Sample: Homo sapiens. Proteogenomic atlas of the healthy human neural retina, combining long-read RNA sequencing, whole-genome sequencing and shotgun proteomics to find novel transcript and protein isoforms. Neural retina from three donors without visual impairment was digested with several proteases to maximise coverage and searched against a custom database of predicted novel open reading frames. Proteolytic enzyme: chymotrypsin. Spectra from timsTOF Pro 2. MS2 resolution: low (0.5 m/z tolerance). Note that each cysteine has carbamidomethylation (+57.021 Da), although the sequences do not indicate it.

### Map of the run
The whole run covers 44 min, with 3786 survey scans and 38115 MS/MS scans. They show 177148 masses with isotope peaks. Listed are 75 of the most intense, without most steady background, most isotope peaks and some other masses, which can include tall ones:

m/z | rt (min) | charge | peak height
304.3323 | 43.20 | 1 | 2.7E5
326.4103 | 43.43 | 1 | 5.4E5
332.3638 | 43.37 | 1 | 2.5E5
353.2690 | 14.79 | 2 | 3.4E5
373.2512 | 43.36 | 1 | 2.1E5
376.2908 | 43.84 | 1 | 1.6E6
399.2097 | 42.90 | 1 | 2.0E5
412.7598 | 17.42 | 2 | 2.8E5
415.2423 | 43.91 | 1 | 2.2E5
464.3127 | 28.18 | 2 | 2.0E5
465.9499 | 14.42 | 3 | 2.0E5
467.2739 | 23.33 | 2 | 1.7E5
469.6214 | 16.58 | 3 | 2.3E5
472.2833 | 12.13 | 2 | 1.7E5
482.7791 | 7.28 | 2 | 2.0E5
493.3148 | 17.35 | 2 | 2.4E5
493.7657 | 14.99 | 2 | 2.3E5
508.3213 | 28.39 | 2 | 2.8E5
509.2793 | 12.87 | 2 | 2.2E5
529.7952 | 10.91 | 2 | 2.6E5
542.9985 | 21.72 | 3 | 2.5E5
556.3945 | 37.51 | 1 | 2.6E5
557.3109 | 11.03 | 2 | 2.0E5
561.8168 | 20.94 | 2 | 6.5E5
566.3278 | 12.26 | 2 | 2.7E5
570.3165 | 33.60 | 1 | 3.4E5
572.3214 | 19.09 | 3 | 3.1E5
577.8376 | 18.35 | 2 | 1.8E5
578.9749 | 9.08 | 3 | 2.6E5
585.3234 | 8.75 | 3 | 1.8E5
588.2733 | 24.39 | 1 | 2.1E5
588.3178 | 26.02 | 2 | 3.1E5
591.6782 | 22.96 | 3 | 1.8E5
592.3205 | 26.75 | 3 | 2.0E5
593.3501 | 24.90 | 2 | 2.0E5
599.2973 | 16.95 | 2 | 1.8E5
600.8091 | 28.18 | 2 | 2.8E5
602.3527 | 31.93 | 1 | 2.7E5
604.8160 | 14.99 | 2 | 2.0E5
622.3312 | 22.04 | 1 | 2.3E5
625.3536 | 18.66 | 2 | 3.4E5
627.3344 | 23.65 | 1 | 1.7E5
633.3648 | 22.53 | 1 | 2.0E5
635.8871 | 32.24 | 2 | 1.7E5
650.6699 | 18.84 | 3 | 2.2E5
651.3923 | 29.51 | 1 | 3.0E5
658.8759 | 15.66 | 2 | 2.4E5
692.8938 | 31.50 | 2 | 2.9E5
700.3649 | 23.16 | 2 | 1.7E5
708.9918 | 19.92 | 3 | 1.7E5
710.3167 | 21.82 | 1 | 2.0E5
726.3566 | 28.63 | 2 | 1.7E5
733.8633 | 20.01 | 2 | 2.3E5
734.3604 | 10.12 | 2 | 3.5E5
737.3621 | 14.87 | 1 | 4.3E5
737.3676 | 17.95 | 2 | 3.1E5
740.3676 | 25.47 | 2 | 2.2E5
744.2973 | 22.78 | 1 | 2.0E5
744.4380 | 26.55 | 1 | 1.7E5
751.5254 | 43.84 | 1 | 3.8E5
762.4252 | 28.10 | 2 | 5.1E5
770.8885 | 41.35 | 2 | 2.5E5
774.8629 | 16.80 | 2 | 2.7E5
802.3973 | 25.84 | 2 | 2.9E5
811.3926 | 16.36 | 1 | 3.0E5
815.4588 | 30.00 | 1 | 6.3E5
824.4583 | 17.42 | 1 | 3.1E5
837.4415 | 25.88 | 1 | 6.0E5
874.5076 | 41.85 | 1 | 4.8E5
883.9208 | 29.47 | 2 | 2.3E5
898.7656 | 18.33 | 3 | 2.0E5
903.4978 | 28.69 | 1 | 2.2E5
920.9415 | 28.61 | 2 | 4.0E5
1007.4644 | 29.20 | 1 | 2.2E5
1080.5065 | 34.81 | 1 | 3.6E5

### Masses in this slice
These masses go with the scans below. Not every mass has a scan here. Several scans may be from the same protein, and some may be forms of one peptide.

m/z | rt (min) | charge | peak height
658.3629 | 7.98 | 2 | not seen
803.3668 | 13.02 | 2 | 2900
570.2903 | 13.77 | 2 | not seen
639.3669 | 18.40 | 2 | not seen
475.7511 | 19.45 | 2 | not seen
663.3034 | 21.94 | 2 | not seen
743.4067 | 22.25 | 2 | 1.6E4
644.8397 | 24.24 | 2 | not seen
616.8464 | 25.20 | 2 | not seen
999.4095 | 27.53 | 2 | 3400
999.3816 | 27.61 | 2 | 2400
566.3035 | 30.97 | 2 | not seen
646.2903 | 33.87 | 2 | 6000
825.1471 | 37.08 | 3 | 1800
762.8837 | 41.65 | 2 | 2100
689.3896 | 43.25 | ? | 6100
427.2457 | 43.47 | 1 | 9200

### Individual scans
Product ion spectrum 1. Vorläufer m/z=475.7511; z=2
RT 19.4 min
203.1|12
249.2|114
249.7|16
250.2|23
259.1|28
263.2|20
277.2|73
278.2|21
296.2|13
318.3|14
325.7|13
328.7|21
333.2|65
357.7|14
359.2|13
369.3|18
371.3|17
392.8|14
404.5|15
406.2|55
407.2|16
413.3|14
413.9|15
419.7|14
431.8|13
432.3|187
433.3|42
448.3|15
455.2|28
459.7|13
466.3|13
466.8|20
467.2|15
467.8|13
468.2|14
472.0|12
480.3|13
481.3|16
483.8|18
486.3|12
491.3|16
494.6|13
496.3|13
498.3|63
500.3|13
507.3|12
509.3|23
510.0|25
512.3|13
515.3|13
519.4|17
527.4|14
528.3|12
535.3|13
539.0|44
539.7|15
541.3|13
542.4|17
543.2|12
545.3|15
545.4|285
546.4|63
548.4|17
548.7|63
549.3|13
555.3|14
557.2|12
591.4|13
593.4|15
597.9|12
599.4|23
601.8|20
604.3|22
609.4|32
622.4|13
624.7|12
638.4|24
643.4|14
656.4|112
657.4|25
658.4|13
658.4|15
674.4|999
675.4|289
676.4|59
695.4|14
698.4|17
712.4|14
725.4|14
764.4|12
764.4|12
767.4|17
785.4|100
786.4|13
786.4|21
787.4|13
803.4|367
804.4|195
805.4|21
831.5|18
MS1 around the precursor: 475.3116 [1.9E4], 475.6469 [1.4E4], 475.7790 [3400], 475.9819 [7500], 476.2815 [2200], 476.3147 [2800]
Fragment ions: 674.4 y5; 803.4 y6 +E; 277.2 b2 +FE; 433.3 b3 +R; 546.4 b4 +L; 675.4 b5 +E; 656.4 y5-H2O; 249.2 a2; 785.4 b6-H2O or y6-H2O; 676.4 b5 M+1; 804.4 y6 M+1
Peptide: FERLEKE
Confidence: 95%
Source protein: cAMP-dependent protein kinase type I-alpha regulatory subunit (PRKAR1A, P10644)

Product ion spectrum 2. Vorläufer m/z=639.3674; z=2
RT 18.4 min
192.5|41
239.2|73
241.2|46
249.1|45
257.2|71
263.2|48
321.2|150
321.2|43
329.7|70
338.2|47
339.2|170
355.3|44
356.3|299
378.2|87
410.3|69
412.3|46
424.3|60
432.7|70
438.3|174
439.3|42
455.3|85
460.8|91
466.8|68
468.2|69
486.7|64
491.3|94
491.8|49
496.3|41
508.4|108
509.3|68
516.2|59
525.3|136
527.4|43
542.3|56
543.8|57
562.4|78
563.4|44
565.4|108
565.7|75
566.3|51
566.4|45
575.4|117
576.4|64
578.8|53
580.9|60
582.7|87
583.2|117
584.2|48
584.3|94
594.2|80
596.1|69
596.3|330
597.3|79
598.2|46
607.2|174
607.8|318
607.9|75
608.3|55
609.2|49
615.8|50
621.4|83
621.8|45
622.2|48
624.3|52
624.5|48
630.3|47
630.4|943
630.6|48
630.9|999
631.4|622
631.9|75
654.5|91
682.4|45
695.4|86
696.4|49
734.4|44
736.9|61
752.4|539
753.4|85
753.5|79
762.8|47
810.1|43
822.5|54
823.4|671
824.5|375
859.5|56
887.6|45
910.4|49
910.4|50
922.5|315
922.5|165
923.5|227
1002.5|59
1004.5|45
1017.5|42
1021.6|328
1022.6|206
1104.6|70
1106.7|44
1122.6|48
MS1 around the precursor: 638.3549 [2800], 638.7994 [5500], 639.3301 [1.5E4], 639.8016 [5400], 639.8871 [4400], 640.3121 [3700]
Fragment ions: -
Peptide: none found

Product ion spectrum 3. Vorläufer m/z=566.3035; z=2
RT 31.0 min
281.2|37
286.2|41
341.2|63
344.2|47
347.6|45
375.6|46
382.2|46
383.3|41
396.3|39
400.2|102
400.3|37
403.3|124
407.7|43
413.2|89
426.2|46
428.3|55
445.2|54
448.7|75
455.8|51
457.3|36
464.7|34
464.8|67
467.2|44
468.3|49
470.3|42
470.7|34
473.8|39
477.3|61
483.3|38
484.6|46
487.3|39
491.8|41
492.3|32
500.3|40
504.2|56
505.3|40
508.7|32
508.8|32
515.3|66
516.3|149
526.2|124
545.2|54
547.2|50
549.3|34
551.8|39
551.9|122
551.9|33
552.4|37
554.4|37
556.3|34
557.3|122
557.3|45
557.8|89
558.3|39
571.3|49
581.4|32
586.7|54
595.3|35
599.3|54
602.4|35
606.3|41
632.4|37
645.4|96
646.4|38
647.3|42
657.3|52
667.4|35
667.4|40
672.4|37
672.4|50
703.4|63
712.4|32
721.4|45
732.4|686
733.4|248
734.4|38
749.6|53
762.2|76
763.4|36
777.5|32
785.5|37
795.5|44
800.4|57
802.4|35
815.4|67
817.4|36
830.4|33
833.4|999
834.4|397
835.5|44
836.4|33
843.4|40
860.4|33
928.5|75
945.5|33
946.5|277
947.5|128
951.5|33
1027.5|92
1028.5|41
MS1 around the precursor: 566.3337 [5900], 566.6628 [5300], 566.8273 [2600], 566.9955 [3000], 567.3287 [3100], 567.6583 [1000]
Fragment ions: 403.3 y3 +RDL; 516.3 y4 +L; 645.4 y5 +E; 732.4 y6 +S; 833.4 y7 +T; 946.5 y8 +L; 400.2 b4; 487.3 b5 +S; 815.4 y7-H2O; 928.5 y8-H2O; 281.2 b3-H2O; 382.2 b4-H2O; 470.3 b5-NH3; 599.3 b6-NH3; 712.4 b7-NH3; 557.3 p-H2O²⁺; 646.4 y5 M+1; 733.4 y6 M+1; 834.4 y7 M+1; 947.5 y8 M+1
Peptide: NALTSELRDL
Confidence: 99%
Source protein: Rootletin (CROCC, Q5TZA2)

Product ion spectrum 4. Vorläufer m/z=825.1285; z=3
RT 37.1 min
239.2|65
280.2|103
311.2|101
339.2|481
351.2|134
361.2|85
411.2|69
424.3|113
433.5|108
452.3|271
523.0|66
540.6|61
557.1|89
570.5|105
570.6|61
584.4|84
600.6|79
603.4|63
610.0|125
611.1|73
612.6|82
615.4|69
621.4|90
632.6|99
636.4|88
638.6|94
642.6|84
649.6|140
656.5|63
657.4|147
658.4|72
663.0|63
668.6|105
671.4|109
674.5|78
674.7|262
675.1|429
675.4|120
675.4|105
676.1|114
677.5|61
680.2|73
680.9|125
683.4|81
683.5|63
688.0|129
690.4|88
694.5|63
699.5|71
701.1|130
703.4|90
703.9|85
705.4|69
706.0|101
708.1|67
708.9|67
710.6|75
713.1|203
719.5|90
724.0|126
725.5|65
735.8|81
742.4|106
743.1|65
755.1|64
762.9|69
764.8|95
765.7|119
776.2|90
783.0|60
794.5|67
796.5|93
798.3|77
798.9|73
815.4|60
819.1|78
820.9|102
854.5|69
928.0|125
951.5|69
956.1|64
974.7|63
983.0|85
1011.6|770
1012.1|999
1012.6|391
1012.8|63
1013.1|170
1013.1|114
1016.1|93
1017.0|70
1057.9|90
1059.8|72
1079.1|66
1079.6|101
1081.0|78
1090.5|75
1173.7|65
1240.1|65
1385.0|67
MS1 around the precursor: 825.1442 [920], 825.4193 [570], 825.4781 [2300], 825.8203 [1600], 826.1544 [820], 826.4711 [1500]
Fragment ions: -
Peptide: no peptide assigned

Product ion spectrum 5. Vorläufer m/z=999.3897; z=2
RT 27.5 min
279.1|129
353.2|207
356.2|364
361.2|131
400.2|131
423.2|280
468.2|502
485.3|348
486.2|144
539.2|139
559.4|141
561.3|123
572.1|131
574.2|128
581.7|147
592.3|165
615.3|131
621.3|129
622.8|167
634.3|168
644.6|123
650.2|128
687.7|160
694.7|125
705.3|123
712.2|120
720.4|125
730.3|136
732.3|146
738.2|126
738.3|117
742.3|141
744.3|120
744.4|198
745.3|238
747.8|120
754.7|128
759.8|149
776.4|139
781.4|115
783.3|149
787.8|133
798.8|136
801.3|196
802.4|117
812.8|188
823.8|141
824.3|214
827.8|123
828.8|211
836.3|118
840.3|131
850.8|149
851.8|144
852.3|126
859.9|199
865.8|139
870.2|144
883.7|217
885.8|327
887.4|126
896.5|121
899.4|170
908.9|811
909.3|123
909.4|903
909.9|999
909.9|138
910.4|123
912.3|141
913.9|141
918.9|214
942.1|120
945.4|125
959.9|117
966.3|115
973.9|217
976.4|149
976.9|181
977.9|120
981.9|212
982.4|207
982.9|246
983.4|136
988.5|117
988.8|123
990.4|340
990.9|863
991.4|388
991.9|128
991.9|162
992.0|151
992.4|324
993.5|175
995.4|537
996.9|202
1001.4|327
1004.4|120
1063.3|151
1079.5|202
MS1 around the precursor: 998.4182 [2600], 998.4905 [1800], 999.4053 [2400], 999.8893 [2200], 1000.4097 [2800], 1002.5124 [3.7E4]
Fragment ions: 353.2 y3 +GNY; 468.2 y4 +D; 539.2 y5 +A; 801.3 y7 +FD; 995.4 y9 +GH; 885.8 y15²⁺; 356.2 b3 +NLQ; 485.3 b4 +E; 745.3 b6 +EM; 908.9 b16²⁺; 279.1 y2-NH3; 990.9 p-H2O²⁺; 991.4 p-NH3²⁺; 486.2 b4 M+1; 802.4 y7 M+1
Peptide: NLQEEMEEGHFDADGNY
Confidence: 99%
Source protein: CD2 antigen cytoplasmic tail-binding protein 2 (CD2BP2, O95400)

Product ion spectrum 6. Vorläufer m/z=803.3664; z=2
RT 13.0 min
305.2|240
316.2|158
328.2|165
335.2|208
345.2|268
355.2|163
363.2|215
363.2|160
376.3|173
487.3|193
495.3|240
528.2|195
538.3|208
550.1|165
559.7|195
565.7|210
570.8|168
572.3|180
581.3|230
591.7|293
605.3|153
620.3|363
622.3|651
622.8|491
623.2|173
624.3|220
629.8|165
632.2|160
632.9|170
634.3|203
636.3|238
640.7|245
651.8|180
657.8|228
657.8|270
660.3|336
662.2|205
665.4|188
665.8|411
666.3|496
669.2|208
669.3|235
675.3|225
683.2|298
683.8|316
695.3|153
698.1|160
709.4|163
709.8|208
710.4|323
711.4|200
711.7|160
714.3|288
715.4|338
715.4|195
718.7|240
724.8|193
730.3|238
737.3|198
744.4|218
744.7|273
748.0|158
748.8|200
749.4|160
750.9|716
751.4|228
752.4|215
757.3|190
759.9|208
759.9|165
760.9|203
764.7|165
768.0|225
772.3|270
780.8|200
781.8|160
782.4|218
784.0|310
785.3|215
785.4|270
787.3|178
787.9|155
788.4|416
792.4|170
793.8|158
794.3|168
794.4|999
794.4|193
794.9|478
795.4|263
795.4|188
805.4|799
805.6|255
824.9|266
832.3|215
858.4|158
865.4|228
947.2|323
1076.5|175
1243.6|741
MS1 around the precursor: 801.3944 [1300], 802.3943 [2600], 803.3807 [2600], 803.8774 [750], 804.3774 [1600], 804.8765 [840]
Fragment ions: 305.2 y3 +KAS; 376.3 y4 +A; 947.2 y9; 1243.6 y12 +PAQ; 622.3 y12²⁺; 665.8 y13²⁺ +S; 363.2 b4; 787.3 b8; 858.4 b9 +A; 715.4 b14²⁺; 345.2 b4-H2O; 335.2 a4; 750.9 b15²⁺ or y15-H2O²⁺; 794.4 p-H2O²⁺
Peptide: STSSPAQQAENEAKAS
Confidence: 99%
Source protein: NSFL1 cofactor p47 (NSFL1C, Q9UNZ2)

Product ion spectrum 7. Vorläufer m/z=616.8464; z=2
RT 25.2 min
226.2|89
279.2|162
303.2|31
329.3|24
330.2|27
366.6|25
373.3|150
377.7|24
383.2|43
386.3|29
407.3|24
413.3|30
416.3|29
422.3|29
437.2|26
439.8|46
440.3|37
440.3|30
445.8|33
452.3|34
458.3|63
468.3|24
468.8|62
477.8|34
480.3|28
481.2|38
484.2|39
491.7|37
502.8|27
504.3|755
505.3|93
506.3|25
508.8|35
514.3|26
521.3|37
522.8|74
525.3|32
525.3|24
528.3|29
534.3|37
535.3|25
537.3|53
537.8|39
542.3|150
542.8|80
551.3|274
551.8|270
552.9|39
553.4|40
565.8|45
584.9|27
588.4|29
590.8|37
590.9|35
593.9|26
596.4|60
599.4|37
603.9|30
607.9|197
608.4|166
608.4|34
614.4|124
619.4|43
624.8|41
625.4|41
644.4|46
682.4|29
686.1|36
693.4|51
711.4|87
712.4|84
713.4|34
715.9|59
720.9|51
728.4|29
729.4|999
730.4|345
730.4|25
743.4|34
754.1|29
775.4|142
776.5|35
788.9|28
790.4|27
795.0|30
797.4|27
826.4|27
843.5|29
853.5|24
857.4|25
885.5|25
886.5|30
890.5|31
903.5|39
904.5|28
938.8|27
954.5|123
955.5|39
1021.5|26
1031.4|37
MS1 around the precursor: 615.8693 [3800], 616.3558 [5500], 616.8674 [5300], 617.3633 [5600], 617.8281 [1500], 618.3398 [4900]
Fragment ions: 279.2 y2 +FL; 407.3 y3 +K; 504.3 y4 +P; 619.4 y5 +D; 775.4 y7 +GV; 903.5 y8 +K; 330.2 b3 +ESL; 458.3 b4 +K; 614.4 b6 +GV; 729.4 b7 +D; 826.4 b8 +P; 954.5 b9 +K; 551.3 b10²⁺ +F; 885.5 y8-H2O; 886.5 y8-NH3; 440.3 b4-H2O; 596.4 b6-H2O; 711.4 b7-H2O; 607.9 p-H2O²⁺; 505.3 y4 M+1; 730.4 b7 M+1; 776.5 y7 M+1; 904.5 y8 M+1; 955.5 b9 M+1
Peptide: ESLKGVDPKFL
Confidence: 99%
Source protein: Large ribosomal subunit protein eL29 (RPL29, P47914)

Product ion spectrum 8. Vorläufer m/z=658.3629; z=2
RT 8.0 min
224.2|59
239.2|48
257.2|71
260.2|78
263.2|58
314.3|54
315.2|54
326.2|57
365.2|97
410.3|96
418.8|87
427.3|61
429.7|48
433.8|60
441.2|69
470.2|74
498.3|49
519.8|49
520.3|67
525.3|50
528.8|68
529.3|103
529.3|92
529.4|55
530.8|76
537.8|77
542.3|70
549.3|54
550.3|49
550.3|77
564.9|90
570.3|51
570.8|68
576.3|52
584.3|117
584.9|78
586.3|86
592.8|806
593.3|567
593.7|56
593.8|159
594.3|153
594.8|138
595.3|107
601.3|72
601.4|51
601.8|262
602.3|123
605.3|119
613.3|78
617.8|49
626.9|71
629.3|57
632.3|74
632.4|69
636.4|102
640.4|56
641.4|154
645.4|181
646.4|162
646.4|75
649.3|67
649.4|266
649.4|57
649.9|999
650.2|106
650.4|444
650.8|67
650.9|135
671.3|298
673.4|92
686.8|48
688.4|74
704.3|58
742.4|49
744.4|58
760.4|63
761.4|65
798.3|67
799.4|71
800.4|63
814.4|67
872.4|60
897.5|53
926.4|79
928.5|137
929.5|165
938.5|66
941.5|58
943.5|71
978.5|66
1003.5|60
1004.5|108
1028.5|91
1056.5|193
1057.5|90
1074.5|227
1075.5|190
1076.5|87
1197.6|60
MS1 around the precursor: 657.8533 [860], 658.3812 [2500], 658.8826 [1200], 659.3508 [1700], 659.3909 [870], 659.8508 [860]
Fragment ions: 260.2 y2 +KL; 645.4 y5 +KEQ; 760.4 y6 +D; 1003.5 y8 +NE; 1074.5 y9 +A; 537.8 y9²⁺; 427.3 b4; 671.3 b6 +ED; 799.4 b7 +K; 928.5 b8 +E; 1056.5 b9 +Q; 592.8 b10²⁺ +K; 742.4 y6-H2O; 872.4 y7-NH3; 224.2 b2-H2O; 410.3 b4-NH3; 1028.5 a9; 649.4 p-H2O²⁺; 1075.5 y9 M+1
Peptide: KLANEDKEQKL
Confidence: 99%
Source protein: Rootletin (CROCC, Q5TZA2)

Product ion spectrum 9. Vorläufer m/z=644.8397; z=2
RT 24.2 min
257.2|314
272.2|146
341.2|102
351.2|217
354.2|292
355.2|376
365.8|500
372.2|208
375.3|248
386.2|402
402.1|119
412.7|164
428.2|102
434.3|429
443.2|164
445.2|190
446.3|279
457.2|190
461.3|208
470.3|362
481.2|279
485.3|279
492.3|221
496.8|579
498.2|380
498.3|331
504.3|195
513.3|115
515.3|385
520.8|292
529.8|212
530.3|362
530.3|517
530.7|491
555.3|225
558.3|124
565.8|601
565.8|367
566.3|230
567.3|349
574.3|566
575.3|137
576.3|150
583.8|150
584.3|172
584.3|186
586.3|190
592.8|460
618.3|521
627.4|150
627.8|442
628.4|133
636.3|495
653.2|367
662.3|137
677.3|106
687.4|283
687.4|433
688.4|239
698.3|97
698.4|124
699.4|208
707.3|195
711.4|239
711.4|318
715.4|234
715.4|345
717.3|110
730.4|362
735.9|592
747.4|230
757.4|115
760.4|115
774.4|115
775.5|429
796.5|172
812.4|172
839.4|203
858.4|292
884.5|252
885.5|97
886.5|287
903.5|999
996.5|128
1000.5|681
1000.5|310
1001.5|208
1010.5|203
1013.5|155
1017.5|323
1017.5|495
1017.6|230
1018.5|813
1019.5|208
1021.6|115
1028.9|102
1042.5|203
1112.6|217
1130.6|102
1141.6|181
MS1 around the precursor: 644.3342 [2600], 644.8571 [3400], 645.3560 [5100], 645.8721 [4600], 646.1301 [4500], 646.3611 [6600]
Fragment ions: 375.3 y3 +DKL; 574.3 y5 +AQ; 687.4 y6 +L; 774.4 y7 +S; 903.5 y8 +E; 1017.5 y9 +N; 1130.6 y10 +L; 565.8 y10²⁺; 272.2 b3 +SAL; 386.2 b4 +N; 515.3 b5 +E; 715.4 b7 +SL; 485.3 y4-H2O; 757.4 y7-NH3; 1112.6 y10-H2O; 498.2 b5-NH3; 584.3 b6-H2O; 698.4 b7-NH3; 886.5 y8-NH3 or a9; 575.3 y5 M+1; 688.4 y6 M+1
Peptide: SALNESLAQDKL
Confidence: 98%
Source protein: Rootletin (CROCC, Q5TZA2) (or a close relative)

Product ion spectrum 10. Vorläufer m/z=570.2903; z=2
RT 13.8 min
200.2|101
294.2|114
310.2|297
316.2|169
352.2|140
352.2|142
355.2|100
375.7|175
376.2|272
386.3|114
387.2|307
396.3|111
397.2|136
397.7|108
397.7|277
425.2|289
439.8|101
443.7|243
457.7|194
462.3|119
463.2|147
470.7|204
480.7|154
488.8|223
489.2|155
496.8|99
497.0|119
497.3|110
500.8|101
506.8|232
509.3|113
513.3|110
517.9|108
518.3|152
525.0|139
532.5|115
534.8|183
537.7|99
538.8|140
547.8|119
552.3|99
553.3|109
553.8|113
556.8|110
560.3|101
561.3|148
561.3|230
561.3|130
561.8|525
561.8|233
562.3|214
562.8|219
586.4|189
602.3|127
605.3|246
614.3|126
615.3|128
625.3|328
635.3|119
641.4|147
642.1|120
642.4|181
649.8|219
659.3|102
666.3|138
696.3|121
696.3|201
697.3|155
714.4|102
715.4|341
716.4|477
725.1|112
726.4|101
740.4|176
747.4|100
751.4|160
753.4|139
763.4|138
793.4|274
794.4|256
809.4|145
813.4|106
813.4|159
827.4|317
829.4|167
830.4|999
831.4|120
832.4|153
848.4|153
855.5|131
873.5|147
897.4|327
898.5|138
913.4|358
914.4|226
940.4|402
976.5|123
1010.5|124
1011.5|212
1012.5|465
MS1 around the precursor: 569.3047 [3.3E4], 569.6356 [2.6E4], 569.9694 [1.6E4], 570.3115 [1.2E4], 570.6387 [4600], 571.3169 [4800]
Fragment ions: 310.2 y2 +KY; 425.2 y3 +D; 625.3 y5 +AE; 696.3 y6 +A; 827.4 y7 +M; 940.4 y8 +L; 1011.5 y9 +A; 200.2 b2 +KA; 586.4 b6; 715.4 b7 +E; 830.4 b8 +D; 813.4 b8-NH3; 561.3 p-H2O²⁺; 831.4 b8 M+1
Peptide: KALMAAEDKY
Confidence: 99%
Source protein: Isoform 10 of Tropomyosin alpha-1 chain (TPM1, P09493-10) (or a close relative)

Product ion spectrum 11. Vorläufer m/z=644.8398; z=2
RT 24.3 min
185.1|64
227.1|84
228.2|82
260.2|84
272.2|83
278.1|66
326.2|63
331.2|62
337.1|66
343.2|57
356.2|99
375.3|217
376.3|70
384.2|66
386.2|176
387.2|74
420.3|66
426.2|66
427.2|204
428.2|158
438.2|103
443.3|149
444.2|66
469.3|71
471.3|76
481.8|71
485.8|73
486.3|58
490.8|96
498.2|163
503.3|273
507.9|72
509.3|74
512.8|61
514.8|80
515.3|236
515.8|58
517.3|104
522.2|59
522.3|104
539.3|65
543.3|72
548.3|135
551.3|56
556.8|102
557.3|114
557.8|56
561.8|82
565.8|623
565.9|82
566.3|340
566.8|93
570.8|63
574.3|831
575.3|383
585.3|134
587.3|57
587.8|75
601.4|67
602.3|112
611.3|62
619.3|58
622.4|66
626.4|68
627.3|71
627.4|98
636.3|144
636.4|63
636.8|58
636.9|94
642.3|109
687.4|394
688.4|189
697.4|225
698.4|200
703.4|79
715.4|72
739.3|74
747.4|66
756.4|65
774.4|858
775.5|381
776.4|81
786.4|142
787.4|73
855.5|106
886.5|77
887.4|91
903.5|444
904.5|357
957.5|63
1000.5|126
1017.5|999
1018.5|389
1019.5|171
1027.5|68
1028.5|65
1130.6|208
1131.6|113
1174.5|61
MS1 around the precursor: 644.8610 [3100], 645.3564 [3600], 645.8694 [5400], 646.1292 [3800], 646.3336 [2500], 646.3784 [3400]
Same precursor as scan 9 and at about the same time. Recurring here: that scan's y3, y5, y6, y7, y8, y9, y10 and y10²⁺.
Fragment ions: 260.2 y2 +KL; 375.3 y3 +D; 503.3 y4 +Q; 574.3 y5 +A; 687.4 y6 +L; 774.4 y7 +S; 903.5 y8 +E; 1017.5 y9 +N; 509.3 y9²⁺; 1130.6 y10 +L; 565.8 y10²⁺; 601.4 y11²⁺ +A; 272.2 b3 +SAL; 386.2 b4 +N; 515.3 b5 +E; 602.3 b6 +S; 715.4 b7 +L; 786.4 b8 +A; 486.3 y4-NH3; 557.3 y5-NH3; 756.4 y7-H2O; 1000.5 y9-NH3; 498.2 b5-NH3; 585.3 b6-NH3; 697.4 b7-H2O; 376.3 y3 M+1; 575.3 y5 M+1; 688.4 y6 M+1; 775.5 y7 M+1; 787.4 b8 M+1; 1018.5 y9 M+1; 1131.6 y10 M+1
Peptide: SALNESLAQDKL
Confidence: 99%
Source protein: Rootletin (CROCC, Q5TZA2) (or a close relative)

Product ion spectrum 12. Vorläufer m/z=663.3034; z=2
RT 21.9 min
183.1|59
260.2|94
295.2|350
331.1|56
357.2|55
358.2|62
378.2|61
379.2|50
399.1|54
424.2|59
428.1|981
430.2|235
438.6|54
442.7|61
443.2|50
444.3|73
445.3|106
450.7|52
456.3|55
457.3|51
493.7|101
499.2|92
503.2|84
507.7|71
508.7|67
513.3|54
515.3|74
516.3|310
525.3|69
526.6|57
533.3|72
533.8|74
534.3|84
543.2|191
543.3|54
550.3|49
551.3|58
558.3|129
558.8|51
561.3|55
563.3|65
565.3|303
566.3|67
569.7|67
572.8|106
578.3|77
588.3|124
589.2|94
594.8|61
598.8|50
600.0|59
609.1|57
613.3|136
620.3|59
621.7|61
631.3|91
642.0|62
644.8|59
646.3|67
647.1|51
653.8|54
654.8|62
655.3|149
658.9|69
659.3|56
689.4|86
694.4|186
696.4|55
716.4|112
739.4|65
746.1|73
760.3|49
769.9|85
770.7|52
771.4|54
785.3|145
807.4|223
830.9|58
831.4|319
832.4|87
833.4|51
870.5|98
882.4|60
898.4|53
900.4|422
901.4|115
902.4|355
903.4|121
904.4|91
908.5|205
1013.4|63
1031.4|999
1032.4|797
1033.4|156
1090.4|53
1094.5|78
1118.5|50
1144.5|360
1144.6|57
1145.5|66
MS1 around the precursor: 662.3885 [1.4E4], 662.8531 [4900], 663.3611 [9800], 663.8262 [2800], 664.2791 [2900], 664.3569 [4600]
Fragment ions: 295.2 y2 +LY; 424.2 y3 +E; 882.4 y8; 444.3 b3 +KWE; 558.3 b4 +N; 659.3 b5 +T; 716.4 b6 +G; 831.4 b7 +D; 902.4 b8 +A; 1031.4 b9 +E; 516.3 b9²⁺; 1144.5 b10 +L; 572.8 b10²⁺; 1013.4 b9-H2O; 631.3 a5; 655.3 p-NH3²⁺; 832.4 b7 M+1; 903.4 b8 M+1; 1032.4 b9 M+1
Peptide: KWENTGDAELY
Confidence: 99%
Source protein: CD2 antigen cytoplasmic tail-binding protein 2 (CD2BP2, O95400)

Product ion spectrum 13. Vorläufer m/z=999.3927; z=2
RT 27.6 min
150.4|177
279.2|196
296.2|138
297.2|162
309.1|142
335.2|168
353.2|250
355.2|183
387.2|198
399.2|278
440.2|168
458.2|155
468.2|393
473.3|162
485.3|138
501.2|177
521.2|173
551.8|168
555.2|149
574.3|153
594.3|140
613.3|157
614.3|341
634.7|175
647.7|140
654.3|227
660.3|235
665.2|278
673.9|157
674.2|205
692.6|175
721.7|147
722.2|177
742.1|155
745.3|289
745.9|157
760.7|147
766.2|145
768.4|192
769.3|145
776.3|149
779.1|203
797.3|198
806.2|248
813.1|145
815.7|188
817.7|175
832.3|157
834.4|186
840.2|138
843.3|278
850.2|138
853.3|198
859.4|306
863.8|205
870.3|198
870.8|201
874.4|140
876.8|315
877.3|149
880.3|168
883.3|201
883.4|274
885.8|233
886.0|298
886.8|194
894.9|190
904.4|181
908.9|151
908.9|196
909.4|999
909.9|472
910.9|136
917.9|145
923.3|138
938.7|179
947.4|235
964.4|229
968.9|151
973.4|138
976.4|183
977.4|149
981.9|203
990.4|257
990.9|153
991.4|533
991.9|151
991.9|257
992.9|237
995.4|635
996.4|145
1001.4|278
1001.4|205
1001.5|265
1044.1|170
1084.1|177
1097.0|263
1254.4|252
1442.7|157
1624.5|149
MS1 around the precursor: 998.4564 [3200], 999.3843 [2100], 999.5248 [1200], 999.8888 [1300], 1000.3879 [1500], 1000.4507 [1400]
The same precursor as scan 5 and at about the same time. Recurring here: that scan's b4, b6, b16²⁺, y3, y4, y9 and y15²⁺.
Fragment ions: 296.2 y2 +NY; 353.2 y3 +G; 468.2 y4 +D; 654.3 y6 +DA; 995.4 y9 +GHF; 886.0 y15²⁺; 485.3 b4; 614.3 b5 +E; 745.3 b6 +M; 874.4 b7 +E; 909.4 b16²⁺; 279.2 y2-NH3; 335.2 y3-H2O; 521.2 y5-H2O; 876.8 y15-H2O²⁺; 990.4 p-H2O²⁺; 996.4 y9 M+1
Peptide: NLQEEMEEGHFDADGNY
Confidence: 99%
Source protein: CD2 antigen cytoplasmic tail-binding protein 2 (CD2BP2, O95400)

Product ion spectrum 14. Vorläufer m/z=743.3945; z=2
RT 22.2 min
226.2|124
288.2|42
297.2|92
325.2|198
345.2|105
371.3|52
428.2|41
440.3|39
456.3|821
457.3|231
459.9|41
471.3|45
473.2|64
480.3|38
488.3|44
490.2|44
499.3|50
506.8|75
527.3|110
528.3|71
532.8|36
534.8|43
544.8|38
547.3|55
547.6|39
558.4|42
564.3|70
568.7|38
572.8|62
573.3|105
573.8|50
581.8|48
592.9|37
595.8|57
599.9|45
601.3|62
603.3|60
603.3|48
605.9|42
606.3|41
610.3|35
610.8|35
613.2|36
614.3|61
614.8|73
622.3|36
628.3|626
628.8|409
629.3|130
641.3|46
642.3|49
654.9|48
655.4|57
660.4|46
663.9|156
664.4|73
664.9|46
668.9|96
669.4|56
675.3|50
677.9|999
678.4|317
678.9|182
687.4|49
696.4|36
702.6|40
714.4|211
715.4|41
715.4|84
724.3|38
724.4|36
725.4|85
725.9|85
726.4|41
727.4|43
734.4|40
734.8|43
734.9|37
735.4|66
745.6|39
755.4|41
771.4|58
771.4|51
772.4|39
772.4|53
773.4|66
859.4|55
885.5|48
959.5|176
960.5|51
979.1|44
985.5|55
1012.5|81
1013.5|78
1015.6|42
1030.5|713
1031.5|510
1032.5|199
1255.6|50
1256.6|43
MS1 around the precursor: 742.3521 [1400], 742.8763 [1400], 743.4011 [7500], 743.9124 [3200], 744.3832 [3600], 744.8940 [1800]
Fragment ions: 456.3 y4; 527.3 y5 +A; 628.3 y6 +T; 715.4 y7 +S; 885.5 y9 +LG; 288.2 b3 +TGE; 345.2 b4 +G; 473.2 b5 +Q; 601.3 b6 +K; 714.4 b7 +L; 771.4 b8 +G; 959.5 b10 +ST; 1030.5 b11 +A; 1255.6 b13 +PQ; 677.9 b14²⁺ +V; 610.3 y6-H2O; 755.4 y8-NH3; 696.4 b7-H2O; 1012.5 b11-H2O; 668.9 b14-H2O²⁺; 573.3 a6; 457.3 y4 M+1; 960.5 b10 M+1; 1031.5 b11 M+1; 1256.6 b13 M+1
Peptide: TGEGQKLGSTAPQVL
Confidence: 99%
Source protein: NSFL1 cofactor p47 (NSFL1C, Q9UNZ2)

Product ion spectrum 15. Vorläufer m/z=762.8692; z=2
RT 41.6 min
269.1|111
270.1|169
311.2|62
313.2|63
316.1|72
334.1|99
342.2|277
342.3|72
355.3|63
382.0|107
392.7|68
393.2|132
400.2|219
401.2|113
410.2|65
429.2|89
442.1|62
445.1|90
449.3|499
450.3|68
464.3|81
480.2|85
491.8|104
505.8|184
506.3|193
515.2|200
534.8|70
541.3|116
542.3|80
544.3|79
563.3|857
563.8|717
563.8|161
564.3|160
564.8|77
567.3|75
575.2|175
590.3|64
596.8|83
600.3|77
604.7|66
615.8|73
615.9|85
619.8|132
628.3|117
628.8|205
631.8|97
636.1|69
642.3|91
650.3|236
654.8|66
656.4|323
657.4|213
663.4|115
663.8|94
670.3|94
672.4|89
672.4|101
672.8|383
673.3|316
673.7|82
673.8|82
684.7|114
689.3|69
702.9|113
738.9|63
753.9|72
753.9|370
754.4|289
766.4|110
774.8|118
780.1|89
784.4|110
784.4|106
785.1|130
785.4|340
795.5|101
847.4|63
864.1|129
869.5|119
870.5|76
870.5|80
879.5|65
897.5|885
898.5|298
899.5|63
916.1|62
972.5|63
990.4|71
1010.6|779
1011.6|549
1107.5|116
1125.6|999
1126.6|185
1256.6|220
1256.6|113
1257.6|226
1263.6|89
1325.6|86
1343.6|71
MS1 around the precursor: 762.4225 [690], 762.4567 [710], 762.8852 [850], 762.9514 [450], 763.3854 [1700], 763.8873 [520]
Fragment ions: 269.1 y2 +SY; 400.2 y3 +M; 515.2 y4 +D; 628.3 y5 +L; 869.5 y7 +QL; 313.2 b3 +RGV; 541.3 b5 +DL; 656.4 b6 +D; 784.4 b7 +Q; 392.7 b7²⁺; 897.5 b8 +L; 449.3 b8²⁺; 1010.6 b9 +L; 1125.6 b10 +D; 563.3 b10²⁺; 1256.6 b11 +M; 1343.6 b12 +S; 410.2 b4-H2O; 766.4 b7-H2O; 879.5 b8-H2O; 1107.5 b10-H2O; 1325.6 b12-H2O; 753.9 p-H2O²⁺; 870.5 y7 M+1; 898.5 b8 M+1; 1011.6 b9 M+1; 1126.6 b10 M+1
Peptide: RGVDLDQLLDMSY
Confidence: 99%
Source protein: Small ribosomal subunit protein uS19 (RPS15, P62841)

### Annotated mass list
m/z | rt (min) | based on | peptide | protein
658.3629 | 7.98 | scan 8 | KLANEDKEQKL | CROCC
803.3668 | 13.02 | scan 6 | STSSPAQQAENEAKAS | NSFL1C
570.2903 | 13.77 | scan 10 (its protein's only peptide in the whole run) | KALMAAEDKY | TPM1 (or a close relative) (rests on one peptide)
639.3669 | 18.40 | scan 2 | unassigned | -
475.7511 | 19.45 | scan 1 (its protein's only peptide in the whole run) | FERLEKE | PRKAR1A (rests on one peptide)
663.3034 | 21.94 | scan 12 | KWENTGDAELY | CD2BP2
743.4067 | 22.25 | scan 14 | TGEGQKLGSTAPQVL | NSFL1C
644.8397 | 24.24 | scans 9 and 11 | SALNESLAQDKL | CROCC (or a close relative)
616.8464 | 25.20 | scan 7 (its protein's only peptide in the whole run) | ESLKGVDPKFL | RPL29 (rests on one peptide)
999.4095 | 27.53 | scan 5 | NLQEEMEEGHFDADGNY | CD2BP2
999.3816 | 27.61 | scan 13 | NLQEEMEEGHFDADGNY | CD2BP2
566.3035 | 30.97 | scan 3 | NALTSELRDL | CROCC
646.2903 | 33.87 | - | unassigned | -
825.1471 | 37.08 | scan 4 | unassigned | -
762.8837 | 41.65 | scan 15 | RGVDLDQLLDMSY | RPS15
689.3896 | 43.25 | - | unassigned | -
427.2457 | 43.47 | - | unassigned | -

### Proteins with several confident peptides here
- Scans 3, 8, 9 and 11: 3 peptides of Rootletin (CROCC, Q5TZA2). These scans cover residues 742-753, 1111-1120 and 1237-1247 of its 2017 residues. 1 of the peptides could also come from a close relative.
- Scans 5, 12 and 13: 2 peptides of CD2 antigen cytoplasmic tail-binding protein 2 (CD2BP2, O95400). These scans cover residues 91-107 and 286-296 of its 341 residues.
- Scans 6 and 14: 2 peptides of NSFL1 cofactor p47 (NSFL1C, Q9UNZ2). These scans cover residues 254-284 of its 370 residues.